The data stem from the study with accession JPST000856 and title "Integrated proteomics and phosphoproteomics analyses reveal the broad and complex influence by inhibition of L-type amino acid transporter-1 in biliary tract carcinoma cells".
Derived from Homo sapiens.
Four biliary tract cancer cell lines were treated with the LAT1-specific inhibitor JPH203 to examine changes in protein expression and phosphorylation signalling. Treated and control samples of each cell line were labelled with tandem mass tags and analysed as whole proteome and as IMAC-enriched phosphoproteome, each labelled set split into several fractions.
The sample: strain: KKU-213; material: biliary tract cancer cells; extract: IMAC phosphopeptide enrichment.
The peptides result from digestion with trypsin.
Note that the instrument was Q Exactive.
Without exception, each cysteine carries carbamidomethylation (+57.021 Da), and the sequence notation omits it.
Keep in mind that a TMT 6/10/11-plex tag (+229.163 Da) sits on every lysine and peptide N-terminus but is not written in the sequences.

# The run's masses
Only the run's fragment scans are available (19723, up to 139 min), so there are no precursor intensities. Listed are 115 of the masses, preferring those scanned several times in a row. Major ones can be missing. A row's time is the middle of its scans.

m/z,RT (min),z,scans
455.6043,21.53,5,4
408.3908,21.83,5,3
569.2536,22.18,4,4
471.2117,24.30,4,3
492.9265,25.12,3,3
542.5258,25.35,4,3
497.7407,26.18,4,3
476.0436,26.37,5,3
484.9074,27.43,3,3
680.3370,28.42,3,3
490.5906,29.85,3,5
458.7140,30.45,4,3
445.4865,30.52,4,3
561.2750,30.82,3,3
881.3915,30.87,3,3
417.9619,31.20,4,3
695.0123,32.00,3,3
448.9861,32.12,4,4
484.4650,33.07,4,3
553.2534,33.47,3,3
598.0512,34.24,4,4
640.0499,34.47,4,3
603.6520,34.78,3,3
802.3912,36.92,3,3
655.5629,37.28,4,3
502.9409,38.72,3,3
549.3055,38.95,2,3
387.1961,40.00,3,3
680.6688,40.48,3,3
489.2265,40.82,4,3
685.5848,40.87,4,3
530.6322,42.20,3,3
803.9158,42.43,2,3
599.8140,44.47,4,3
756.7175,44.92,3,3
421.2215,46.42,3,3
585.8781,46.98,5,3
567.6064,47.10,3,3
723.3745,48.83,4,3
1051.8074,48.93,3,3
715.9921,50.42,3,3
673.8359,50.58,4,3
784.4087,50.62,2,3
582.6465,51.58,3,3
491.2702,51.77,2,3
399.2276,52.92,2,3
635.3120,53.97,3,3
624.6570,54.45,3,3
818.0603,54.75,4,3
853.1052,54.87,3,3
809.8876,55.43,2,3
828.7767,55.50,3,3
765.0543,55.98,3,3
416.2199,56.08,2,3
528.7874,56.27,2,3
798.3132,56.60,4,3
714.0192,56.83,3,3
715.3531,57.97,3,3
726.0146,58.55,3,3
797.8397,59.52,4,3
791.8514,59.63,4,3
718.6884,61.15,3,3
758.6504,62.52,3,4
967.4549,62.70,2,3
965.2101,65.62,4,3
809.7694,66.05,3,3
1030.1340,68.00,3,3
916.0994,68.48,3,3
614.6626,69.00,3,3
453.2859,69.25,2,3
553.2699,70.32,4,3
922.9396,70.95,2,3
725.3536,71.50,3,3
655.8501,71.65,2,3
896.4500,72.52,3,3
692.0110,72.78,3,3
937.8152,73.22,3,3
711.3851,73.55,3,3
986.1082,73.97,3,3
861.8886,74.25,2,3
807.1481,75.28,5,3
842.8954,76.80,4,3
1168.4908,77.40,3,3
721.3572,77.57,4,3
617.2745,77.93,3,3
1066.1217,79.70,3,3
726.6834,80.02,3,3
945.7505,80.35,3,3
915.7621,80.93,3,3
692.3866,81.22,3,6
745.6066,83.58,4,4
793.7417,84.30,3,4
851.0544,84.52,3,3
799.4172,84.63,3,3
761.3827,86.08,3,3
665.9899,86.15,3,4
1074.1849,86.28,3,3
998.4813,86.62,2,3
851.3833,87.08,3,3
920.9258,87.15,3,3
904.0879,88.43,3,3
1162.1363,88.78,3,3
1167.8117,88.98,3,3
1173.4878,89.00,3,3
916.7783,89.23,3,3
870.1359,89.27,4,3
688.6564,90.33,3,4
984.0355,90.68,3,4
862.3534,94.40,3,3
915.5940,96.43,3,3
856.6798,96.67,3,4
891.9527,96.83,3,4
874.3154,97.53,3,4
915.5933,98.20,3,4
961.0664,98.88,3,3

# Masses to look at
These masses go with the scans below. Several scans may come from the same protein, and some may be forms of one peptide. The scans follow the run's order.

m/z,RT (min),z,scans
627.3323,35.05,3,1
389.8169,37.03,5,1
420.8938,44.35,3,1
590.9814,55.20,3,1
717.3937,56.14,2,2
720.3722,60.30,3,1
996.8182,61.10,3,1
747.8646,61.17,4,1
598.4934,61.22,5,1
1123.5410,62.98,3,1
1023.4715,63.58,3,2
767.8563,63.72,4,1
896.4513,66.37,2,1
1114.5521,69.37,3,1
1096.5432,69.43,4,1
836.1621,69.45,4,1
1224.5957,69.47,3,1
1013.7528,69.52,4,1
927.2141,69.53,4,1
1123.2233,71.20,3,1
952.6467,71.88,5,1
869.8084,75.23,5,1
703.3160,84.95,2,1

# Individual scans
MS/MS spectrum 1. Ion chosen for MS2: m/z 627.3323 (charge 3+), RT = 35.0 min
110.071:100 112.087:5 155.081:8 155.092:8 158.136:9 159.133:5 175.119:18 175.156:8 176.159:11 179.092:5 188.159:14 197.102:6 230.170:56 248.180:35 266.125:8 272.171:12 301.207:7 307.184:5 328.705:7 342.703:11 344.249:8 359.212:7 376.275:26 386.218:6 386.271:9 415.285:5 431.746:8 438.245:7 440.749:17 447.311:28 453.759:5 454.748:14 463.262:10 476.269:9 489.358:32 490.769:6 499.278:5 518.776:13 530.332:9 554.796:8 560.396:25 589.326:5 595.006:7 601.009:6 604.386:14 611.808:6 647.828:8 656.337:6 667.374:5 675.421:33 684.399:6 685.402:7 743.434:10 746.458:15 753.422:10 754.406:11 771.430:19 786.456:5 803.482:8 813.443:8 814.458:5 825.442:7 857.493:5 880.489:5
Possible peptides:
- ARSQAHVY[+79.9663]LEQIR (prob. 30%)
From: Ribosomal protein S6 kinase-like 1 (RPS6KL1, Q9Y6S9), if the peptide is right
Annotation: immonium H at 110.071 | immonium R-NH3 at 112.087 | y1 at 175.119 | cleaved tag at 230.170 | b1 at 301.207 | b6-H2O²⁺ at 431.746 | b6²⁺ at 440.749 | b5 at 743.434 | b6 at 880.489

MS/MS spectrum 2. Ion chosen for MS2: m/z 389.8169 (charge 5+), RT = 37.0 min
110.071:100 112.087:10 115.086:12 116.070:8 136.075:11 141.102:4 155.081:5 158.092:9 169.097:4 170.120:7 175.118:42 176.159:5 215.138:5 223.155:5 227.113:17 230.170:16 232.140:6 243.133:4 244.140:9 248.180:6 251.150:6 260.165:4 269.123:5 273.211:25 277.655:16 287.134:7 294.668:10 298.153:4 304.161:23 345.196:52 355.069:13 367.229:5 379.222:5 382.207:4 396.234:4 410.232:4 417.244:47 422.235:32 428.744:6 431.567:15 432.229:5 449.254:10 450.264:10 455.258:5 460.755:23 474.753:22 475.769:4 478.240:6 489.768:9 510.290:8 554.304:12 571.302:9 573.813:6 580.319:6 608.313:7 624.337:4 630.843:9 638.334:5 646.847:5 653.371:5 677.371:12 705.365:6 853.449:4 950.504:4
Possible peptides:
- DSRPPGRPAEVHLER (prob. 99%)
From: Mediator of DNA damage checkpoint protein 1 (MDC1, Q14676)
Annotation: immonium H at 110.071 | immonium R-NH3 at 112.087 | int. PA-CO at 141.102 | int. PG at 155.081 | y1-NH3 at 158.092 | int. PA at 169.097 | y1 at 175.118 | int. LE-CO at 215.138 | int. HL-CO at 223.155 | cleaved tag at 230.170 | int. LE at 243.133 | int. SR at 244.140 | int. HL at 251.150 | y4²⁺ at 277.655 | y2-NH3 at 287.134 | b3²⁺ at 294.668 | y2 at 304.161 | b1 at 345.196 | y3 at 417.244 | b10³⁺ at 431.567 | b2 at 432.229 | b7-NH3²⁺ at 489.768 | y4 at 554.304 | b3-NH3 at 571.302 | b9-NH3²⁺ at 573.813 | int. PGRPAE at 608.313 | y11²⁺ at 630.843 | b10-NH3²⁺ at 638.334 | b10²⁺ at 646.847 | y5 at 653.371 | y7 at 853.449 | y8 at 950.504

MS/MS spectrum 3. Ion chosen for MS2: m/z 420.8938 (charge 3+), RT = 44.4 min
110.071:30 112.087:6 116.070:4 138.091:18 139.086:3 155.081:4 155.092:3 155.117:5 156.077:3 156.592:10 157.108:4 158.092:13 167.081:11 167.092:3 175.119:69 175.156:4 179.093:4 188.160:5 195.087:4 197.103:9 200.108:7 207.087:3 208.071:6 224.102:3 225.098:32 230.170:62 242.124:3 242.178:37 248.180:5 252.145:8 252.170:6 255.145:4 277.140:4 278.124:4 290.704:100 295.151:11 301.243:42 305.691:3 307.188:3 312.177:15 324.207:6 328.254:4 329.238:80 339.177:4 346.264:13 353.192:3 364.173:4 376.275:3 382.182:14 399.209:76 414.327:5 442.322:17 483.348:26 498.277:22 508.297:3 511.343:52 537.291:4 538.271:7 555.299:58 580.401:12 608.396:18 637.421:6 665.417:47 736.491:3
Possible peptides:
- VLS[+79.9663]PGVSHR (prob. 99%)
From: Mediator of DNA damage checkpoint protein 1 (MDC1, Q14676)
Annotation: immonium H at 110.071 | immonium R-NH3 at 112.087 | int. PG at 155.081 | y2²⁺ at 156.592 | y1-H2O at 157.108 | y1-NH3 at 158.092 | y1 at 175.119 | int. SH-CO at 197.103 | y3²⁺ at 200.108 | int. SH-H2O at 207.087 | int. SH at 225.098 | cleaved tag at 230.170 | y2-NH3 at 295.151 | a1 at 301.243 | y2 at 312.177 | b1 at 329.238 | y3-NH3 at 382.182 | y3 at 399.209 | a2 at 414.327 | b2 at 442.322 | y4 at 498.277 | b3-H3PO4 at 511.343 | y5-H2O at 537.291 | y5-NH3 at 538.271 | y5 at 555.299 | b4-H3PO4 at 608.396 | b5-H3PO4 at 665.417

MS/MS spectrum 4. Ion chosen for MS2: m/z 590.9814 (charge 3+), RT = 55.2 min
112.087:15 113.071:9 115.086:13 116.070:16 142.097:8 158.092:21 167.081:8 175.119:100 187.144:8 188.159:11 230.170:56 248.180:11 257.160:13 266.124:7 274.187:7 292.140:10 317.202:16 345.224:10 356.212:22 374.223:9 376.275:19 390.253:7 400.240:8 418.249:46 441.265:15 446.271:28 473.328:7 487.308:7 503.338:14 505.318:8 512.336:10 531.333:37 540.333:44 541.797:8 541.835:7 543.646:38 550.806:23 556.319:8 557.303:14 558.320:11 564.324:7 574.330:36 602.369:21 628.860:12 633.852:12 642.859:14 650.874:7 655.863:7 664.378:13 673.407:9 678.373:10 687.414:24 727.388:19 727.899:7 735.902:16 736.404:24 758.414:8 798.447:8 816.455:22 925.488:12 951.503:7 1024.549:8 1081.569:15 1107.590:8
Possible peptides:
- STITS[+79.9663]REIQTAVR (prob. 70%)
- STIT[+79.9663]SREIQTAVR (prob. 30%)
From: Histone H2B type 1-D (H2BC5, P58876) (or a close relative)
Annotation for the leading candidate: immonium R-NH3 at 112.087 | y1-NH3 at 158.092 | y1 at 175.119 | cleaved tag at 230.170 | y2-NH3 at 257.160 | y2 at 274.187 | b1 at 317.202 | y3 at 345.224 | a2 at 390.253 | b2-H2O at 400.240 | b2 at 418.249 | y4 at 446.271 | a3 at 503.338 | b3 at 531.333 | y5-H2O at 556.319 | y5-NH3 at 557.303 | precursor-H3PO4³⁺ at 558.320 | y5 at 574.330 | y6 at 687.414 | y7-H2O at 798.447 | y7 at 816.455

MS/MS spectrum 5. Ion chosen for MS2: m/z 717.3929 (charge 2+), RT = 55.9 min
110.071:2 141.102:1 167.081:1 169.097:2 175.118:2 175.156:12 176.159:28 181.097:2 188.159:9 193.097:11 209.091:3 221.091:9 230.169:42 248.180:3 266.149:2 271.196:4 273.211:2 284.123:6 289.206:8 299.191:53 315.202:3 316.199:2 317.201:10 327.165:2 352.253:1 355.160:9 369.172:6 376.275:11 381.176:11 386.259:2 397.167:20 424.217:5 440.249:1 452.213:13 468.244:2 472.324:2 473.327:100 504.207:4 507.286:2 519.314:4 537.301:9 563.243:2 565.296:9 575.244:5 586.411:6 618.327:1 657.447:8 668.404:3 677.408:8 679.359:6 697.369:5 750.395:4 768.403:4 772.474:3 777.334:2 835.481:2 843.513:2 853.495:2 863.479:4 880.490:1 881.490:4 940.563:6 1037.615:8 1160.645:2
Possible peptides:
- S[+79.9663]PPADAIPK (prob. 99%)
From: Regulator of chromosome condensation (RCC1, P18754)
Annotation: cleaved tag at 230.169 | int. PPA at 266.149 | int. PAD at 284.123 | int. PADA at 355.160 | a1 at 369.172 | y1 at 376.275 | int. PPAD at 381.176 | b1 at 397.167 | int. PPADA at 452.213 | int. PADAI at 468.244 | y2 at 473.327 | y8²⁺ at 519.314 | int. PPADAI at 565.296 | y3 at 586.411 | y4 at 657.447 | precursor-H3PO4²⁺ at 668.404 | b5-H3PO4 at 679.359 | b6-H3PO4 at 750.395 | y5 at 772.474 | b5 at 777.334 | y6 at 843.513 | b7-H3PO4 at 863.479 | y7 at 940.563 | y8 at 1037.615

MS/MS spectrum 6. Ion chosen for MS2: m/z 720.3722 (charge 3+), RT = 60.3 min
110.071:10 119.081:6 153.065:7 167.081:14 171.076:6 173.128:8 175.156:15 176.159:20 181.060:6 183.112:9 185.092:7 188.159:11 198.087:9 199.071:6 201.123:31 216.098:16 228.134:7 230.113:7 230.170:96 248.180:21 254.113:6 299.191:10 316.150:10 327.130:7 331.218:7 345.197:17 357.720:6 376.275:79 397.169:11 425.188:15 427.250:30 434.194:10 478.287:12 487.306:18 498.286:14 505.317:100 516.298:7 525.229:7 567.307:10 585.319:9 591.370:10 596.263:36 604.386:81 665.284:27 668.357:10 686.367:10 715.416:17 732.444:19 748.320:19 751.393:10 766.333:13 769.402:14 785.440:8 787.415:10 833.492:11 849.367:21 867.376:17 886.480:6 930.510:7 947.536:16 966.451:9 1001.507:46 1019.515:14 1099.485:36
Possible peptides:
- S[+79.9663]QASTTVDINTQVEK (prob. 99%)
From: Mediator of DNA damage checkpoint protein 1 (MDC1, Q14676)
Annotation: int. TV-CO at 173.128 | int. TV-H2O at 183.112 | int. NT-H2O at 198.087 | int. TV at 201.123 | int. NT at 216.098 | int. IN at 228.134 | int. TQ at 230.113 | cleaved tag at 230.170 | int. TVD at 316.150 | y4-H2O²⁺ at 357.720 | y1 at 376.275 | b1 at 397.169 | b2-H3PO4 at 427.250 | y2-H2O at 487.306 | b3-H3PO4 at 498.286 | y2 at 505.317 | b2 at 525.229 | b4-H3PO4 at 585.319 | b3 at 596.263 | y3 at 604.386 | b4-H2O at 665.284 | b5-H3PO4 at 686.367 | y4-NH3 at 715.416 | y4 at 732.444 | b5-H2O at 766.333 | b6-H3PO4 at 787.415 | y5 at 833.492 | b6-H2O at 867.376 | b7-H3PO4 at 886.480 | y6-NH3 at 930.510 | y6 at 947.536 | b7-H2O at 966.451 | b8-H3PO4 at 1001.507 | b8 at 1099.485

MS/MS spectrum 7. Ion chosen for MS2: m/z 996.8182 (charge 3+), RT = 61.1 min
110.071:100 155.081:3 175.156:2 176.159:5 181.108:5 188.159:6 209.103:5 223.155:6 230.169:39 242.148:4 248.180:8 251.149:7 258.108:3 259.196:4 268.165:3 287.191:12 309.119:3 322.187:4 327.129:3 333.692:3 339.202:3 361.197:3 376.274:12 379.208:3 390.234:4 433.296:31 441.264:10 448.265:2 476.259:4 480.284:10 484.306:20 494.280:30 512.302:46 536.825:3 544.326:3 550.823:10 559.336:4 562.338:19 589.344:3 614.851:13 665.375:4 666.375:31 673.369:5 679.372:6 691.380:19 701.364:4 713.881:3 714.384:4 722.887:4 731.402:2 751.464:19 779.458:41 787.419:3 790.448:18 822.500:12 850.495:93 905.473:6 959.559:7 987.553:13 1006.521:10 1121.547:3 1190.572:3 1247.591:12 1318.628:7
Possible peptides:
- GPGAPGLAHLQESQAGS[+79.9663]DTDVEEGK (prob. 98%)
From: Mediator of DNA damage checkpoint protein 1 (MDC1, Q14676)
Annotation: immonium H at 110.071 | int. PG at 155.081 | int. AH-CO at 181.108 | int. AH at 209.103 | int. HL-CO at 223.155 | cleaved tag at 230.169 | int. LQ at 242.148 | int. HL at 251.149 | int. QE at 258.108 | a1 at 259.196 | int. PGL at 268.165 | b1 at 287.191 | int. LAH at 322.187 | int. APGL at 339.202 | y1 at 376.274 | int. HLQ at 379.208 | y2 at 433.296 | b3 at 441.264 | int. PGLAH at 476.259 | a4 at 484.306 | b9²⁺ at 494.280 | b4 at 512.302 | y3-H2O at 544.326 | b10²⁺ at 550.823 | y3 at 562.338 | int. PGLAHL at 589.344 | b11²⁺ at 614.851 | b6 at 666.375 | y4-H2O at 673.369 | b12²⁺ at 679.372 | y4 at 691.380 | b13-H2O²⁺ at 713.881 | b13-H2O²⁺ isotope at 714.384 | b13²⁺ at 722.887 | a7 at 751.464 | b7 at 779.458 | y5 at 790.448 | a8 at 822.500 | b8 at 850.495 | y6 at 905.473 | a9 at 959.559 | b9 at 987.553 | y7 at 1006.521 | y8 at 1121.547 | y9-H3PO4 at 1190.572 | y10-H3PO4 at 1247.591 | y11-H3PO4 at 1318.628

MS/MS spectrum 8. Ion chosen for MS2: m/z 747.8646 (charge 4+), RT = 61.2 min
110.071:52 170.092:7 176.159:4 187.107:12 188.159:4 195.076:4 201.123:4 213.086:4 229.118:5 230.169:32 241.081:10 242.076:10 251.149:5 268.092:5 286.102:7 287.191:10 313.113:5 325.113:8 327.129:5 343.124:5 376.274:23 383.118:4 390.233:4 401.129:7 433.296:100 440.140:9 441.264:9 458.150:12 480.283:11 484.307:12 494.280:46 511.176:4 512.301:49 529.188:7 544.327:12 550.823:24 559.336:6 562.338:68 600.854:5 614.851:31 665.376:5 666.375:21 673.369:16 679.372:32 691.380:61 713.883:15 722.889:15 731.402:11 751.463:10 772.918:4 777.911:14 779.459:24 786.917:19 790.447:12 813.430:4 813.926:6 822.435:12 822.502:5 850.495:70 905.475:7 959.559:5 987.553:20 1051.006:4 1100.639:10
The same neutral mass as scan 7, at another charge and at about the same time. The peaks in common include that scan's b12²⁺, b13²⁺, y1, y2, y3, y4, y5 and y6.
Possible peptides:
- GPGAPGLAHLQESQAGS[+79.9663]DTDVEEGK (prob. 60%)
- GPGAPGLAHLQESQAGSDT[+79.9663]DVEEGK (prob. 35%)
- GPGAPGLAHLQES[+79.9663]QAGSDTDVEEGK (prob. 5%)
From: Mediator of DNA damage checkpoint protein 1 (MDC1, Q14676)
Annotation for the leading candidate: immonium H at 110.071 | int. VE-CO at 201.123 | int. VE at 229.118 | cleaved tag at 230.169 | int. HL at 251.149 | b1 at 287.191 | y1 at 376.274 | y2 at 433.296 | b3 at 441.264 | a4 at 484.307 | b9²⁺ at 494.280 | b4 at 512.301 | y3-H2O at 544.327 | b10²⁺ at 550.823 | y3 at 562.338 | b11²⁺ at 614.851 | b6 at 666.375 | y4-H2O at 673.369 | b12²⁺ at 679.372 | y4 at 691.380 | b13-H2O²⁺ at 713.883 | b13²⁺ at 722.889 | a7 at 751.463 | b14-H2O²⁺ at 777.911 | b7 at 779.459 | b14²⁺ at 786.917 | y5 at 790.447 | b15-H2O²⁺ at 813.430 | b15-NH3²⁺ at 813.926 | b15²⁺ at 822.435 | a8 at 822.502 | b8 at 850.495 | y6 at 905.475 | a9 at 959.559 | b9 at 987.553 | b20-H3PO4²⁺ at 1051.006 | b10 at 1100.639

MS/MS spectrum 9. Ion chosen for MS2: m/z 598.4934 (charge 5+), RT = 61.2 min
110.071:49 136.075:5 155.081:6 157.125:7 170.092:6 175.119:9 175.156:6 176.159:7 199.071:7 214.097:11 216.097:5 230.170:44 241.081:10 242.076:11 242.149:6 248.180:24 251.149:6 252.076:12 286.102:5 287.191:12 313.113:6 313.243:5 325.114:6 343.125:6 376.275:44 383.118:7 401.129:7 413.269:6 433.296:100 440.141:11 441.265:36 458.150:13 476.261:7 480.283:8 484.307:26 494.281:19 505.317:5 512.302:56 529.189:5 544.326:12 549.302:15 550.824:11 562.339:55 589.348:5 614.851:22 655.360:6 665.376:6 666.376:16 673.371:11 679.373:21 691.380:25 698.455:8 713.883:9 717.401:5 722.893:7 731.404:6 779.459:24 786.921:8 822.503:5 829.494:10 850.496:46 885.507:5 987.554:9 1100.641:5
Possible peptides:
- GPGAPGLAHLQESQAGS[+79.9663]DTDVEEGK (prob. 45%)
- GPGAPGLAHLQESQAGSDT[+79.9663]DVEEGK (prob. 35%)
- GPGAPGLAHLQES[+79.9663]QAGSDTDVEEGK (prob. 15%)
From: Mediator of DNA damage checkpoint protein 1 (MDC1, Q14676)
Annotation for the leading candidate: immonium H at 110.071 | int. PG at 155.081 | int. SQ at 216.097 | cleaved tag at 230.170 | int. LQ at 242.149 | int. HL at 251.149 | b1 at 287.191 | y1 at 376.275 | a3 at 413.269 | y2 at 433.296 | b3 at 441.265 | int. PGLAH at 476.261 | a4 at 484.307 | b9²⁺ at 494.281 | b4 at 512.302 | y3-H2O at 544.326 | b10²⁺ at 550.824 | y3 at 562.339 | int. PGLAHL at 589.348 | b11²⁺ at 614.851 | b6 at 666.376 | y4-H2O at 673.371 | b12²⁺ at 679.373 | y4 at 691.380 | b13-H2O²⁺ at 713.883 | b13²⁺ at 722.893 | b7 at 779.459 | b14²⁺ at 786.921 | a8 at 822.503 | b8 at 850.496 | b9 at 987.554 | b10 at 1100.641

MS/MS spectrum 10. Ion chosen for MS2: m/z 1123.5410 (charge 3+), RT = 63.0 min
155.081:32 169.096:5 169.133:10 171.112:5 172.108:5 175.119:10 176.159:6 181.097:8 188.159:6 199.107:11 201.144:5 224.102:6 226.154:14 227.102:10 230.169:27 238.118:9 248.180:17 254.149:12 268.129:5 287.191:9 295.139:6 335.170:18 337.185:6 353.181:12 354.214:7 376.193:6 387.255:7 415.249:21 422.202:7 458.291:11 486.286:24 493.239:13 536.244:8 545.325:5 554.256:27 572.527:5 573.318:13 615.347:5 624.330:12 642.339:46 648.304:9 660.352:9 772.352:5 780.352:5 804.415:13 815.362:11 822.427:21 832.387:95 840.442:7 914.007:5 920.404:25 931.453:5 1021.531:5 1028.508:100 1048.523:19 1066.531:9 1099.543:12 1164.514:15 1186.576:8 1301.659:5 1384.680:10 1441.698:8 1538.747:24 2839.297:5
Possible peptides:
- GQASS[+79.9663]PTPEPGVGAGDLPGPTSAPVPSGSQSGGR (prob. 70%)
- GQASSPT[+79.9663]PEPGVGAGDLPGPTSAPVPSGSQSGGR (prob. 30%)
From: Mediator of DNA damage checkpoint protein 1 (MDC1, Q14676)
Annotation for the leading candidate: int. PG at 155.081 | int. AP at 169.096 | int. PT-CO at 171.112 | y1 at 175.119 | int. PT-H2O at 181.097 | int. PT at 199.107 | int. PE at 227.102 | cleaved tag at 230.169 | int. PGV at 254.149 | b1 at 287.191 | int. PGPT at 353.181 | y4 at 376.193 | a2 at 387.255 | b2 at 415.249 | a3 at 458.291 | b3 at 486.286 | a4 at 545.325 | b4 at 573.318 | b5-H3PO4 at 642.339 | y7 at 648.304 | y9-NH3 at 815.362 | y9 at 832.387 | b7-H3PO4 at 840.442 | b7-H2O at 920.404 | y10 at 931.453 | y11 at 1028.508 | b9-H3PO4 at 1066.531 | y12 at 1099.543 | b9 at 1164.514 | y13 at 1186.576 | y15 at 1384.680 | y16 at 1441.698 | y17 at 1538.747

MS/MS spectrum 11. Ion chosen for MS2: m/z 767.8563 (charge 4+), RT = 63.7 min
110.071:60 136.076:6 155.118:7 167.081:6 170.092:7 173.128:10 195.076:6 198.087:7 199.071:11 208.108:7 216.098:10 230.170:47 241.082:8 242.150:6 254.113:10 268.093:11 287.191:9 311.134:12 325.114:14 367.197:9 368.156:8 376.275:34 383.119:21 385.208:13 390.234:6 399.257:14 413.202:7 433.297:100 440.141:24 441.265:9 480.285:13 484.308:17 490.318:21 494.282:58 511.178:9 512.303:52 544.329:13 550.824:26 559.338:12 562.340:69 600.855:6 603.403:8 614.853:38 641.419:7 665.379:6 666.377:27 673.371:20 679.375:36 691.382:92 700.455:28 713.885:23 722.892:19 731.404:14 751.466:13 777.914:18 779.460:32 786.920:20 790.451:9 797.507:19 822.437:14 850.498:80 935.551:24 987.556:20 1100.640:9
Compared with scan 7, this peptide measures about 79.96 Da heavier. Recurring here: that scan's b11²⁺, b12²⁺, b13²⁺, y1, y2, y3, y4 and y5.
Possible peptides:
- GPGAPGLAHLQESQAGS[+79.9663]DT[+79.9663]DVEEGK (prob. 85%)
- GPGAPGLAHLQES[+79.9663]QAGS[+79.9663]DTDVEEGK (prob. 5%)
From: Mediator of DNA damage checkpoint protein 1 (MDC1, Q14676)
Annotation for the leading candidate: immonium H at 110.071 | int. SQ-H2O at 198.087 | int. SQ at 216.098 | cleaved tag at 230.170 | int. LQ at 242.150 | b1 at 287.191 | y1 at 376.275 | y2 at 433.297 | b3 at 441.265 | a4 at 484.308 | b9²⁺ at 494.282 | b4 at 512.303 | y3-H2O at 544.329 | b10²⁺ at 550.824 | y3 at 562.340 | b11²⁺ at 614.853 | b6 at 666.377 | y4-H2O at 673.371 | b12²⁺ at 679.375 | y4 at 691.382 | b13-H2O²⁺ at 713.885 | b13²⁺ at 722.892 | a7 at 751.466 | b14-H2O²⁺ at 777.914 | b7 at 779.460 | b14²⁺ at 786.920 | y5 at 790.451 | b15²⁺ at 822.437 | b8 at 850.498 | b9 at 987.556 | b10 at 1100.640

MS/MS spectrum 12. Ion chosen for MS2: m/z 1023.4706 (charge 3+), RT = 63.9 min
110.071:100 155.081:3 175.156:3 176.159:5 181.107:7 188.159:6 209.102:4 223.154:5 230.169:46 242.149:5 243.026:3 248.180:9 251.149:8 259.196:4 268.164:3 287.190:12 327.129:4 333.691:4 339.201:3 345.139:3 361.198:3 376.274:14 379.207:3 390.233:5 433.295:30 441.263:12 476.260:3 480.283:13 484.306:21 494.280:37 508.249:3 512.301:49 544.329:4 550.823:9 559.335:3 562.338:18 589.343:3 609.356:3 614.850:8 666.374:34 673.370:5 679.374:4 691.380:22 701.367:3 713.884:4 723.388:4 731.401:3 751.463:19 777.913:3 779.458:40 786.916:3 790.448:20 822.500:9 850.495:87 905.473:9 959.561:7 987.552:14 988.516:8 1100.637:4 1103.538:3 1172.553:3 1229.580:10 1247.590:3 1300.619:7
Same neutral mass as scan 11, at another charge and at about the same time. A modification may sit on another residue here, which would move the fragments between the two sites. Shared peaks include that scan's b10²⁺, b11²⁺, b12²⁺, y1, y2, y3, y4 and y5.
Possible peptides:
- GPGAPGLAHLQES[+79.9663]QAGSDT[+79.9663]DVEEGK (prob. 85%)
- GPGAPGLAHLQES[+79.9663]QAGS[+79.9663]DTDVEEGK (prob. 15%)
From: Mediator of DNA damage checkpoint protein 1 (MDC1, Q14676)
Annotation for the leading candidate: immonium H at 110.071 | int. PG at 155.081 | int. AH-CO at 181.107 | int. AH at 209.102 | int. HL-CO at 223.154 | cleaved tag at 230.169 | int. LQ at 242.149 | int. HL at 251.149 | a1 at 259.196 | int. PGL at 268.164 | b1 at 287.190 | int. APGL at 339.201 | y1 at 376.274 | int. HLQ at 379.207 | y2 at 433.295 | b3 at 441.263 | int. PGLAH at 476.260 | a4 at 484.306 | b9²⁺ at 494.280 | int. HLQE at 508.249 | b4 at 512.301 | y3-H2O at 544.329 | b10²⁺ at 550.823 | y3 at 562.338 | int. PGLAHL at 589.343 | b5 at 609.356 | b11²⁺ at 614.850 | b6 at 666.374 | y4-H2O at 673.370 | b12²⁺ at 679.374 | y4 at 691.380 | b13-H3PO4²⁺ at 713.884 | a7 at 751.463 | b14-H3PO4²⁺ at 777.913 | b7 at 779.458 | y5 at 790.448 | a8 at 822.500 | b8 at 850.495 | y6 at 905.473 | a9 at 959.561 | b9 at 987.552 | y7-H3PO4 at 988.516 | b10 at 1100.637 | y8-H3PO4 at 1103.538 | y10-H3PO4 at 1247.590

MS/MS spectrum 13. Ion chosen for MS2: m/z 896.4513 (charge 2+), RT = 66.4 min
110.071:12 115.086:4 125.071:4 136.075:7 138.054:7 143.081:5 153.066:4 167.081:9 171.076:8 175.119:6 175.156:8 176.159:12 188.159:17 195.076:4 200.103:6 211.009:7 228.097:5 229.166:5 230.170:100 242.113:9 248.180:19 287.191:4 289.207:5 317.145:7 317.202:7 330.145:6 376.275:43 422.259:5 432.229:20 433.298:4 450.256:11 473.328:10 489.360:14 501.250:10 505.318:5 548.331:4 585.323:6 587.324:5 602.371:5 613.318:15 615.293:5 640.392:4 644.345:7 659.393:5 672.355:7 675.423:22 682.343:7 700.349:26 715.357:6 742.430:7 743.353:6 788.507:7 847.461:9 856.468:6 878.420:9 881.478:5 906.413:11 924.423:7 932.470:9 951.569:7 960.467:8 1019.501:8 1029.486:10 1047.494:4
Possible peptides:
- SDS[+79.9663]NQYIGELK (prob. 99%)
From: Ecotropic viral integration site 5 protein homolog (EVI5, O60447)
Annotation: immonium Y at 136.075 | cleaved tag at 230.170 | a1 at 289.207 | b1 at 317.202 | y1 at 376.275 | b2 at 432.229 | y2 at 489.360 | b3-H3PO4 at 501.250 | b4-H3PO4 at 615.293 | y4 at 675.423 | b5-H3PO4 at 743.353 | y5 at 788.507 | precursor-H3PO4²⁺ at 847.461 | b6-H3PO4 at 906.413 | y6 at 951.569 | b7-H3PO4 at 1019.501

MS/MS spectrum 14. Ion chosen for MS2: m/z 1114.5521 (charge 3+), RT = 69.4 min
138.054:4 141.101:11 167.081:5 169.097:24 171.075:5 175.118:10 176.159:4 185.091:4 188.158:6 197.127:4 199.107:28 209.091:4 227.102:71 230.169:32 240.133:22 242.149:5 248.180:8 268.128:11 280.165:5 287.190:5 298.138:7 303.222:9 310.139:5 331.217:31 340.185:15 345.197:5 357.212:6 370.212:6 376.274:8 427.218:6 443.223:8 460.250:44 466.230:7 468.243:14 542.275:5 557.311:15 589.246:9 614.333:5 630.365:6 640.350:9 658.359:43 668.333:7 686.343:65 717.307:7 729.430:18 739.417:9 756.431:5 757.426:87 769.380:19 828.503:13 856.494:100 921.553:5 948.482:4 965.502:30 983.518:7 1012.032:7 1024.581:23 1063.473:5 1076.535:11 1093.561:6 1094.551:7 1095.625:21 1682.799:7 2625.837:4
Possible peptides:
- TPETVVPAAPELQPSTSTDQPVT[+79.9663]PEPTSR (prob. 90%)
From: Mediator of DNA damage checkpoint protein 1 (MDC1, Q14676)
Annotation: int. PA-CO at 141.101 | int. PS-H2O at 167.081 | int. PA at 169.097 | y1 at 175.118 | int. PS at 185.091 | int. VP at 197.127 | int. PT at 199.107 | int. PE-H2O at 209.091 | int. PE at 227.102 | cleaved tag at 230.169 | int. PAA at 240.133 | int. LQ at 242.149 | int. APE at 298.138 | a1 at 303.222 | b1 at 331.217 | int. PEL at 340.185 | int. PETV at 427.218 | y4-NH3 at 443.223 | y4 at 460.250 | int. PAAPE at 466.230 | int. PELQ at 468.243 | b3 at 557.311 | int. PSTSTD at 589.246 | a4 at 630.365 | b4-H2O at 640.350 | b4 at 658.359 | y6-H2O at 668.333 | y6 at 686.343 | a5 at 729.430 | b5-H2O at 739.417 | b5 at 757.426 | y7-H3PO4 at 769.380 | a6 at 828.503 | b6 at 856.494 | y9-H3PO4 at 965.502 | b8 at 1024.581 | y9 at 1063.473 | y10-H3PO4 at 1093.561 | b9 at 1095.625

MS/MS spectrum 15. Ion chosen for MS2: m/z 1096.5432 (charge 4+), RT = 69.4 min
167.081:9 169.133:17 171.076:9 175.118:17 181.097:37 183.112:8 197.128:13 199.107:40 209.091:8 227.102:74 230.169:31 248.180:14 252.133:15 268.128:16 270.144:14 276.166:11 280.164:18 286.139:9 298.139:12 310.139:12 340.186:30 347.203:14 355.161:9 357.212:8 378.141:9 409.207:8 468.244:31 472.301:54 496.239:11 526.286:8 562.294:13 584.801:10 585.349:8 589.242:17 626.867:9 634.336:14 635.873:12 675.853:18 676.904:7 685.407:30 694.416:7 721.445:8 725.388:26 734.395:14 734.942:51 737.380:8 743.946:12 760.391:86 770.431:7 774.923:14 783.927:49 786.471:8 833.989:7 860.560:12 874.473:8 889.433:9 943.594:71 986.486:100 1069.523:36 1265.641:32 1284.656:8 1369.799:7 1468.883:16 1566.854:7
Possible peptides:
- SSVKT[+79.9663]PETVVPTAPELQPSTSTDQPVT[+79.9663]PEPTSQATR selected as M+1 (prob. 75%)
From: Mediator of DNA damage checkpoint protein 1 (MDC1, Q14676), if the peptide is right
Annotation: int. VP-CO at 169.133 | y1 at 175.118 | int. PT-H2O at 181.097 | int. VP at 197.128 | int. PT at 199.107 | int. PE-H2O at 209.091 | int. PE at 227.102 | cleaved tag at 230.169 | int. PTA-H2O at 252.133 | int. PST-H2O at 268.128 | int. PTA at 270.144 | y2 at 276.166 | int. PST at 286.139 | int. APE at 298.139 | int. PEL at 340.186 | y3 at 347.203 | int. PVT[+79.9663] at 378.141 | int. PELQ at 468.244 | b5-H3PO4²⁺ at 472.301 | int. PTAPE at 496.239 | int. PETVV at 526.286 | y5 at 562.294 | y11-H3PO4²⁺ at 584.801 | b7-H3PO4²⁺ at 585.349 | int. PSTSTD at 589.242 | b7²⁺ at 634.336 | b8-H3PO4²⁺ at 635.873 | b8-H2O²⁺ at 675.853 | b9-H3PO4²⁺ at 685.407 | b9-H2O²⁺ at 725.388 | b9²⁺ at 734.395 | b10-H3PO4²⁺ at 734.942 | y7 at 760.391 | b10-H2O²⁺ at 774.923 | b10²⁺ at 783.927 | b12-H3PO4²⁺ at 833.989 | b4 at 860.560 | b12-NH3²⁺ at 874.473 | y8 at 889.433 | b5-H3PO4 at 943.594 | y9 at 986.486 | y10-H3PO4 at 1069.523 | y12-H3PO4 at 1265.641 | b9-H3PO4 at 1369.799 | b10-H3PO4 at 1468.883 | b10 at 1566.854

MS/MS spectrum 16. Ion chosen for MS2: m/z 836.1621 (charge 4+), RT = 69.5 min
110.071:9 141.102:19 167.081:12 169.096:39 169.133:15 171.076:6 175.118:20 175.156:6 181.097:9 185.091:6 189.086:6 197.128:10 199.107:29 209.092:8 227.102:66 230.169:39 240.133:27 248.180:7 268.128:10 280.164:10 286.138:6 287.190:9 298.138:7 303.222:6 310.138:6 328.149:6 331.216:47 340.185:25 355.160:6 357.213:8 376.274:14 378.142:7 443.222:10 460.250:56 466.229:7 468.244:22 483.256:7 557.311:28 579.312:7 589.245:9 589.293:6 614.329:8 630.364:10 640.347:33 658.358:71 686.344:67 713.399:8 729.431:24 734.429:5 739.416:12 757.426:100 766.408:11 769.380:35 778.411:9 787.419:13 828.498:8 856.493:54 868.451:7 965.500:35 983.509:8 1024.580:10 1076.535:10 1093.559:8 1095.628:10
The same neutral mass as scan 14, in a different charge state and at about the same time. The peaks in common include scan 14's b4, b5, b6, b8, b9, y1, y4 and y6.
Possible peptides:
- TPETVVPAAPELQPSTSTDQPVT[+79.9663]PEPTSR (prob. 99%)
From: Mediator of DNA damage checkpoint protein 1 (MDC1, Q14676)
Annotation: int. PA-CO at 141.102 | int. PS-H2O at 167.081 | int. PA at 169.096 | int. VP-CO at 169.133 | int. ST-H2O at 171.076 | y1 at 175.118 | int. PT-H2O at 181.097 | int. PS at 185.091 | int. ST at 189.086 | int. VP at 197.128 | int. PT at 199.107 | int. PE-H2O at 209.092 | int. PE at 227.102 | cleaved tag at 230.169 | int. PAA at 240.133 | int. PST-H2O at 268.128 | int. PST at 286.138 | int. APE at 298.138 | a1 at 303.222 | int. PET-H2O at 310.138 | int. PET at 328.149 | b1 at 331.216 | int. PEL at 340.185 | int. PVT[+79.9663] at 378.142 | y4-NH3 at 443.222 | y4 at 460.250 | int. PAAPE at 466.229 | int. PELQ at 468.244 | y9-H3PO4²⁺ at 483.256 | b3 at 557.311 | int. PAAPEL at 579.312 | int. PSTSTD at 589.245 | y5 at 589.293 | a4 at 630.364 | b4-H2O at 640.347 | b4 at 658.358 | y6 at 686.344 | a5 at 729.431 | b5-H2O at 739.416 | b5 at 757.426 | y7-H3PO4 at 769.380 | a6 at 828.498 | b6 at 856.493 | y8-H3PO4 at 868.451 | y9-H3PO4 at 965.500 | b8 at 1024.580 | y10-H3PO4 at 1093.559 | b9 at 1095.628

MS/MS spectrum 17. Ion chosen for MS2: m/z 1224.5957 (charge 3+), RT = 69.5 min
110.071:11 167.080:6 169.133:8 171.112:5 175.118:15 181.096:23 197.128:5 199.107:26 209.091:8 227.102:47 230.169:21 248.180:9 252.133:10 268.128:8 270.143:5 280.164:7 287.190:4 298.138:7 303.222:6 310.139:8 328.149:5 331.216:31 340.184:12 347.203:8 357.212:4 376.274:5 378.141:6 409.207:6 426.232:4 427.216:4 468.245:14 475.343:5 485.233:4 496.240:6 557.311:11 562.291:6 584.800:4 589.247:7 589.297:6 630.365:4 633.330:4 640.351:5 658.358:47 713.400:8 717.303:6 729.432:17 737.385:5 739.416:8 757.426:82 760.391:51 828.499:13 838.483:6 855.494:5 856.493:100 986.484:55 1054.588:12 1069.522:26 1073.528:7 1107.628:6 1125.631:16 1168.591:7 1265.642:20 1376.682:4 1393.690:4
Possible peptides:
- TPETVVPTAPELQPSTSTDQPVT[+79.9663]PEPTSQATR (prob. 99%)
From: Mediator of DNA damage checkpoint protein 1 (MDC1, Q14676)
Annotation: int. VP-CO at 169.133 | int. PT-CO at 171.112 | y1 at 175.118 | int. PT-H2O at 181.096 | int. VP at 197.128 | int. PT at 199.107 | int. PE-H2O at 209.091 | int. PE at 227.102 | cleaved tag at 230.169 | int. PTA-H2O at 252.133 | int. PTA at 270.143 | int. APE at 298.138 | a1 at 303.222 | int. PET-H2O at 310.139 | int. PET at 328.149 | b1 at 331.216 | int. PEL at 340.184 | y3 at 347.203 | int. PVT[+79.9663] at 378.141 | int. LQPS at 426.232 | int. PETV at 427.216 | int. PELQ at 468.245 | y9-NH3²⁺ at 485.233 | int. PTAPE at 496.240 | b3 at 557.311 | y5 at 562.291 | y11-H3PO4²⁺ at 584.800 | int. PSTSTD at 589.247 | a4 at 630.365 | y12-H3PO4²⁺ at 633.330 | b4-H2O at 640.351 | b4 at 658.358 | a5 at 729.432 | b5-H2O at 739.416 | b5 at 757.426 | y7 at 760.391 | a6 at 828.499 | b6-H2O at 838.483 | b6 at 856.493 | y9 at 986.484 | b8 at 1054.588 | y10-H3PO4 at 1069.522 | b9-H2O at 1107.628 | b9 at 1125.631 | y11-H3PO4 at 1168.591 | y12-H3PO4 at 1265.642 | y13-H3PO4 at 1393.690

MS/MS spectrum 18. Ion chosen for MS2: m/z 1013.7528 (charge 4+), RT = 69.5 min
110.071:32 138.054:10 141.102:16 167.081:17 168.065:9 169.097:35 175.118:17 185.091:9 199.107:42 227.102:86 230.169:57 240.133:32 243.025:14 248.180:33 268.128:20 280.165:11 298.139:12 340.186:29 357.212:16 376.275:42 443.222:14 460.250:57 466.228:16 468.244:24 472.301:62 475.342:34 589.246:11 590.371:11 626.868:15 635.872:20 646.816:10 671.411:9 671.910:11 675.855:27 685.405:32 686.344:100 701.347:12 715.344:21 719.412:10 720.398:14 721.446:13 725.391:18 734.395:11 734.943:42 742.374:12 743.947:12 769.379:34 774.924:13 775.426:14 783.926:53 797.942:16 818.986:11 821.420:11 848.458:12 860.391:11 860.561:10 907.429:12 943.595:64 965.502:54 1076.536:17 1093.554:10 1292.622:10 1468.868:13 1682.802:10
Relative to scan 14, this peptide measures about 710.35 Da heavier. Recurring here: scan 14's y1, y4 and y6.
Possible peptides:
- SSVKT[+79.9663]PETVVPAAPELQPSTSTDQPVT[+79.9663]PEPTSR (prob. 85%)
From: Mediator of DNA damage checkpoint protein 1 (MDC1, Q14676)
Annotation: int. PA-CO at 141.102 | int. PS-H2O at 167.081 | int. PA at 169.097 | y1 at 175.118 | int. PS at 185.091 | int. PT at 199.107 | int. PE at 227.102 | cleaved tag at 230.169 | int. PAA at 240.133 | int. APE at 298.139 | int. PEL at 340.186 | y4-NH3 at 443.222 | y4 at 460.250 | int. PAAPE at 466.228 | int. PELQ at 468.244 | b5-H3PO4²⁺ at 472.301 | int. PSTSTD at 589.246 | b8-H3PO4²⁺ at 635.872 | b8-H2O²⁺ at 675.855 | b9-H3PO4²⁺ at 685.405 | y6 at 686.344 | b9-H2O²⁺ at 725.391 | b9²⁺ at 734.395 | b10-H3PO4²⁺ at 734.943 | y7-H3PO4 at 769.379 | b10-H2O²⁺ at 774.924 | b10-H2O²⁺ isotope at 775.426 | b10²⁺ at 783.926 | b12-H3PO4²⁺ at 818.986 | b4 at 860.561 | b5-H3PO4 at 943.595 | y9-H3PO4 at 965.502 | y10-H3PO4 at 1093.554 | b10-H3PO4 at 1468.868

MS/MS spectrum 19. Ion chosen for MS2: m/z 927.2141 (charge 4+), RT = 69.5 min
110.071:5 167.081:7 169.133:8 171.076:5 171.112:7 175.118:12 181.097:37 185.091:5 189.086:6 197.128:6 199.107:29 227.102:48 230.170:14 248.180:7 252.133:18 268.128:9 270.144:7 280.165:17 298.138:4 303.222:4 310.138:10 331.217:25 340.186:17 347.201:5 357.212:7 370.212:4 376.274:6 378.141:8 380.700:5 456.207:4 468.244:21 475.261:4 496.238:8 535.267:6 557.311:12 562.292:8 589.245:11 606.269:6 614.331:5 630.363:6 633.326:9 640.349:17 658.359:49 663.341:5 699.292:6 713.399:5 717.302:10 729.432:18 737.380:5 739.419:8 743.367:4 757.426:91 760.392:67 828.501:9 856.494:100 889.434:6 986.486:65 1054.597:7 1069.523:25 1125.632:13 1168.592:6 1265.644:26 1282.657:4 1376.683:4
Possible peptides:
- TPETVVPTALELQPS[+79.9663]TSTDRPVTSEPTSQATR (prob. 20%)
- TPETVVPTALELQPSTS[+79.9663]TDRPVTSEPTSQATR (prob. 15%)
- TPETVVPTALELQPST[+79.9663]STDRPVTSEPTSQATR (prob. 15%)
- TPETVVPTALELQPSTSTDRPVTS[+79.9663]EPTSQATR (prob. 15%)
From: Mediator of DNA damage checkpoint protein 1 (MDC1, Q14676), if the peptide is right
Annotation for the leading candidate: int. VP-CO at 169.133 | int. TS-H2O at 171.076 | int. PT-CO at 171.112 | y1 at 175.118 | int. PT-H2O at 181.097 | int. TS at 189.086 | int. VP at 197.128 | int. PT at 199.107 | int. PE at 227.102 | cleaved tag at 230.170 | int. PTA-H2O at 252.133 | int. PTA at 270.144 | a1 at 303.222 | b1 at 331.217 | y3 at 347.201 | y7²⁺ at 380.700 | int. ELQP at 468.244 | y4 at 475.261 | b3 at 557.311 | y5 at 562.292 | a4 at 630.363 | b4-H2O at 640.349 | b4 at 658.359 | y6 at 663.341 | a5 at 729.432 | b5-H2O at 739.419 | y7-NH3 at 743.367 | b5 at 757.426 | y7 at 760.392 | a6 at 828.501 | b6 at 856.494 | y8 at 889.434 | b8 at 1054.597 | b9 at 1125.632 | y26-H3PO4²⁺ at 1376.683

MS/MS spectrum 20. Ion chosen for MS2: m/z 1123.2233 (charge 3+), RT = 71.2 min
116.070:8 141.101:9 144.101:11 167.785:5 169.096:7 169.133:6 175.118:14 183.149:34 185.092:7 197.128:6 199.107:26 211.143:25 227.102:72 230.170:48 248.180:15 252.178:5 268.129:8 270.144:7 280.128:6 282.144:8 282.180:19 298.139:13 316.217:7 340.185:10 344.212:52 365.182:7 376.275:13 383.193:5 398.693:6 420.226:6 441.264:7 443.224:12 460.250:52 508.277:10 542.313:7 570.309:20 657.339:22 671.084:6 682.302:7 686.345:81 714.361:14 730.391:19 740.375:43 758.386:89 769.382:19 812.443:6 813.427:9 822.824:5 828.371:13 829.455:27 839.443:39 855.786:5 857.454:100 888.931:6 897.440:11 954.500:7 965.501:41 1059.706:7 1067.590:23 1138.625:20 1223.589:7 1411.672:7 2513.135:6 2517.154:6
Possible peptides:
- NPESTVPIAPELPPSTSTEQPVT[+79.9663]PEPTSR (prob. 99%)
From: Mediator of DNA damage checkpoint protein 1 (MDC1, Q14676)
Annotation: int. AP-CO at 141.101 | int. AP at 169.096 | int. VP-CO at 169.133 | y1 at 175.118 | int. PI-CO at 183.149 | int. PS at 185.092 | int. VP at 197.128 | int. PT at 199.107 | int. PI at 211.143 | int. PE at 227.102 | cleaved tag at 230.170 | int. APE-H2O at 280.128 | int. PPS at 282.144 | int. PIA at 282.180 | int. APE at 298.139 | a1 at 316.217 | int. PEL at 340.185 | b1 at 344.212 | int. PPST at 383.193 | b2 at 441.264 | y4-NH3 at 443.224 | y4 at 460.250 | int. PIAPE at 508.277 | a3 at 542.313 | b3 at 570.309 | b4 at 657.339 | y6 at 686.345 | a5 at 730.391 | b5-H2O at 740.375 | b5 at 758.386 | y7-H3PO4 at 769.382 | a6 at 829.455 | b6-H2O at 839.443 | b6 at 857.454 | b7 at 954.500 | y9-H3PO4 at 965.501 | b8 at 1067.590 | b9 at 1138.625

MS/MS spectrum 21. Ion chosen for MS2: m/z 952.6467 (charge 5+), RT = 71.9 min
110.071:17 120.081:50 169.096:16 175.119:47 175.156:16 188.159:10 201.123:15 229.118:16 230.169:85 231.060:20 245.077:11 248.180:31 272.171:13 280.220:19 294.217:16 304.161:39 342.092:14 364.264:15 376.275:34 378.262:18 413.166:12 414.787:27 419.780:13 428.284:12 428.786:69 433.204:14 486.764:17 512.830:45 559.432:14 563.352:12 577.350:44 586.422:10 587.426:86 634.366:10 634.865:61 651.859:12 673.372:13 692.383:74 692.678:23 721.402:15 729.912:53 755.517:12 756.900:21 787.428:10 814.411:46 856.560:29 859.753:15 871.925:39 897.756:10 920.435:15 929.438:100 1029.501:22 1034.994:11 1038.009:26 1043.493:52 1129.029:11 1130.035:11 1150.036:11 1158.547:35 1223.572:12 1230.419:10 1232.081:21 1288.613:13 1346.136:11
Possible peptides:
- KPATPAEDDEDDDIDLFGS[+79.9663]DNEEEDKEAAQLREER (prob. 99%)
From: Elongation factor 1-delta (EEF1D, P29692)
Annotation: immonium F at 120.081 | int. PA at 169.096 | y1 at 175.119 | int. DI-CO at 201.123 | int. DI at 229.118 | cleaved tag at 230.169 | int. DD at 231.060 | int. ED at 245.077 | b1²⁺ at 294.217 | y2 at 304.161 | b3²⁺ at 378.262 | int. PAED at 413.166 | b4-H2O²⁺ at 419.780 | b4²⁺ at 428.786 | y3 at 433.204 | y8²⁺ at 486.764 | b6²⁺ at 512.830 | a1 at 559.432 | b7²⁺ at 577.350 | b1 at 587.426 | b8²⁺ at 634.865 | int. DKEA at 673.372 | b9²⁺ at 692.383 | y10-NH3²⁺ at 721.402 | y10²⁺ at 729.912 | b3 at 755.517 | b10²⁺ at 756.900 | y11²⁺ at 787.428 | b11²⁺ at 814.411 | b4 at 856.560 | b12²⁺ at 871.925 | b13-H2O²⁺ at 920.435 | b13²⁺ at 929.438 | y15-NH3²⁺ at 1029.501 | y15²⁺ at 1038.009 | b15²⁺ at 1043.493 | y17-H3PO4²⁺ at 1130.035 | y18-H3PO4²⁺ at 1158.547 | y19-H3PO4²⁺ at 1232.081 | y20-H3PO4²⁺ at 1288.613 | y21-H3PO4²⁺ at 1346.136

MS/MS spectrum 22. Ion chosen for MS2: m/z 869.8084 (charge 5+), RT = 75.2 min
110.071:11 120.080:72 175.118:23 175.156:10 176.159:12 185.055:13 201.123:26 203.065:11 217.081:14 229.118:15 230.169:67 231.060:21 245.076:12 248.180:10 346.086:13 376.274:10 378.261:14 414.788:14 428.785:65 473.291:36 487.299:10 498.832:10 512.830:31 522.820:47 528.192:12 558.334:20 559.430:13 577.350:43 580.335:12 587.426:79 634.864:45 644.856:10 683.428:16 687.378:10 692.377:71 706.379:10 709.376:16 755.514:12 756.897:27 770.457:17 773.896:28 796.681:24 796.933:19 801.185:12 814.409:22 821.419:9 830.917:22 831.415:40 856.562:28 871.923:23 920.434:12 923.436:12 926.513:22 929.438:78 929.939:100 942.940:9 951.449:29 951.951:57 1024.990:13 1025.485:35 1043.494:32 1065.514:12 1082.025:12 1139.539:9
Against scan 21, this peptide measures about 414.19 Da lighter. The peaks in common include that scan's b8²⁺, b9²⁺, b10²⁺, b11²⁺, b12²⁺, b13²⁺, b15²⁺ and y1. Shifted by that mass, divided by the ion's charge: that scan's y10²⁺ to 522.820 (y7²⁺ here), y11²⁺ to 580.335 (y8²⁺ here), y15²⁺ to 830.917 (y12²⁺ here).
Possible peptides:
- KPATPAEDDEDDDIDLFGS[+79.9663]DNEEEDKEAAQLR (prob. 99%)
From: Elongation factor 1-delta (EEF1D, P29692)
Annotation: immonium F at 120.080 | y1 at 175.118 | int. DI-CO at 201.123 | int. DD-CO at 203.065 | int. ED-CO at 217.081 | int. DI at 229.118 | cleaved tag at 230.169 | int. DD at 231.060 | int. ED at 245.076 | int. DDD at 346.086 | b3²⁺ at 378.261 | b4²⁺ at 428.785 | int. DK at 473.291 | y4 at 487.299 | b6²⁺ at 512.830 | y7²⁺ at 522.820 | int. PAEDD at 528.192 | y5 at 558.334 | a1 at 559.430 | b7²⁺ at 577.350 | y8²⁺ at 580.335 | b1 at 587.426 | b8²⁺ at 634.864 | y9²⁺ at 644.856 | y6 at 687.378 | b9²⁺ at 692.377 | y10²⁺ at 709.376 | b3 at 755.514 | b10²⁺ at 756.897 | y11²⁺ at 773.896 | b11²⁺ at 814.409 | y12²⁺ at 830.917 | y12²⁺ isotope at 831.415 | b4 at 856.562 | b12²⁺ at 871.923 | b13-H2O²⁺ at 920.434 | b13²⁺ at 929.438 | b13²⁺ isotope at 929.939 | y15-H3PO4²⁺ at 951.449 | y15-H3PO4²⁺ isotope at 951.951 | y16-H3PO4²⁺ at 1024.990 | b15²⁺ at 1043.494

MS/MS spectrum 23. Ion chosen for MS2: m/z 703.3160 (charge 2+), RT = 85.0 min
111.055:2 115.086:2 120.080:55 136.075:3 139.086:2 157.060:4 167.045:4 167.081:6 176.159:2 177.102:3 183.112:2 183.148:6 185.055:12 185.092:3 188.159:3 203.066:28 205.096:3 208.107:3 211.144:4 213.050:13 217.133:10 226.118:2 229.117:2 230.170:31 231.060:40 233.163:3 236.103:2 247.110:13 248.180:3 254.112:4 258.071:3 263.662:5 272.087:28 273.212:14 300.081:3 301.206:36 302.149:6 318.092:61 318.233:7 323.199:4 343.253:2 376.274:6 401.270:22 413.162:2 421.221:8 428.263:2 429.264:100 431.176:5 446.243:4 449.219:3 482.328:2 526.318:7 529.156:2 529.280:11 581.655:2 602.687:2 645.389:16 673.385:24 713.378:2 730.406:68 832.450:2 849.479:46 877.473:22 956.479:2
Possible peptides:
- AQPFGFIDS[+79.9663]D (prob. 99%)
From: Mediator of DNA damage checkpoint protein 1 (MDC1, Q14676)
Annotation: immonium F at 120.080 | int. FG-CO at 177.102 | y2-H3PO4 at 203.066 | int. FG at 205.096 | int. QP at 226.118 | int. ID at 229.117 | cleaved tag at 230.170 | a1 at 273.212 | b1 at 301.206 | int. PFG at 302.149 | y3-H3PO4 at 318.092 | a2 at 401.270 | b2 at 429.264 | y4-H3PO4 at 431.176 | int. PFGF at 449.219 | b3 at 526.318 | y4 at 529.156 | a4 at 645.389 | b4 at 673.385 | b5-NH3 at 713.378 | b5 at 730.406 | a6 at 849.479 | b6 at 877.473

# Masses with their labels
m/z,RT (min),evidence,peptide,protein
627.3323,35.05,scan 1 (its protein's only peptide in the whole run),ARSQAHVY[+79.9663]LEQIR (only a guess),"RPS6KL1, if the peptide is right (rests on one peptide)"
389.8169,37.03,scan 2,DSRPPGRPAEVHLER,MDC1
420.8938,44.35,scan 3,VLS[+79.9663]PGVSHR,MDC1
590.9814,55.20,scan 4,STITS[+79.9663]REIQTAVR (site uncertain),H2BC5 (or a close relative)
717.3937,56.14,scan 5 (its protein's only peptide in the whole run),S[+79.9663]PPADAIPK,RCC1 (rests on one peptide)
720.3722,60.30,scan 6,S[+79.9663]QASTTVDINTQVEK,MDC1
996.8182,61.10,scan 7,GPGAPGLAHLQESQAGS[+79.9663]DTDVEEGK,MDC1
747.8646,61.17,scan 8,GPGAPGLAHLQESQAGS[+79.9663]DTDVEEGK (site uncertain),MDC1
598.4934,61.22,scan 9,GPGAPGLAHLQESQAGS[+79.9663]DTDVEEGK (site uncertain),MDC1
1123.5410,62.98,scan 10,GQASS[+79.9663]PTPEPGVGAGDLPGPTSAPVPSGSQSGGR (site uncertain),MDC1
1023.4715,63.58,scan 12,GPGAPGLAHLQES[+79.9663]QAGSDT[+79.9663]DVEEGK (site uncertain),MDC1
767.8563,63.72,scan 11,GPGAPGLAHLQESQAGS[+79.9663]DT[+79.9663]DVEEGK (site uncertain),MDC1
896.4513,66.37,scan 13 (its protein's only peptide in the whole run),SDS[+79.9663]NQYIGELK,EVI5 (rests on one peptide)
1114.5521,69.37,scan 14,TPETVVPAAPELQPSTSTDQPVT[+79.9663]PEPTSR,MDC1
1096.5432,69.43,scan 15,SSVKT[+79.9663]PETVVPTAPELQPSTSTDQPVT[+79.9663]PEPTSQATR selected as M+1 (uncertain),"MDC1, if the peptide is right"
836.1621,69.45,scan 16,TPETVVPAAPELQPSTSTDQPVT[+79.9663]PEPTSR,MDC1
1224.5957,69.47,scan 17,TPETVVPTAPELQPSTSTDQPVT[+79.9663]PEPTSQATR,MDC1
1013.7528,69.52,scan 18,SSVKT[+79.9663]PETVVPAAPELQPSTSTDQPVT[+79.9663]PEPTSR,MDC1
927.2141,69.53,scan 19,TPETVVPTALELQPS[+79.9663]TSTDRPVTSEPTSQATR (only a guess),"MDC1, if the peptide is right"
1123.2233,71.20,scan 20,NPESTVPIAPELPPSTSTEQPVT[+79.9663]PEPTSR,MDC1
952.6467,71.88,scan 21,KPATPAEDDEDDDIDLFGS[+79.9663]DNEEEDKEAAQLREER,EEF1D
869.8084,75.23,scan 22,KPATPAEDDEDDDIDLFGS[+79.9663]DNEEEDKEAAQLR,EEF1D
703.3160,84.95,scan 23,AQPFGFIDS[+79.9663]D,MDC1

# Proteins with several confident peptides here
- Scans 2, 3, 6, 7, 8, 9, 10, 11, 12, 14, 16, 17, 18, 20 and 23: 10 peptides of Mediator of DNA damage checkpoint protein 1 (MDC1, Q14676). These scans cover residues 106-114, 306-330, 360-384, 513-527, 960-993, 1362-1390, 1444-1475 and 1522-1554 of its 2089 residues. Scans 15 and 19 may belong here too.
- Scans 21 and 22: 2 peptides of Elongation factor 1-delta (EEF1D, P29692). These scans cover residues 144-178 of its 281 residues.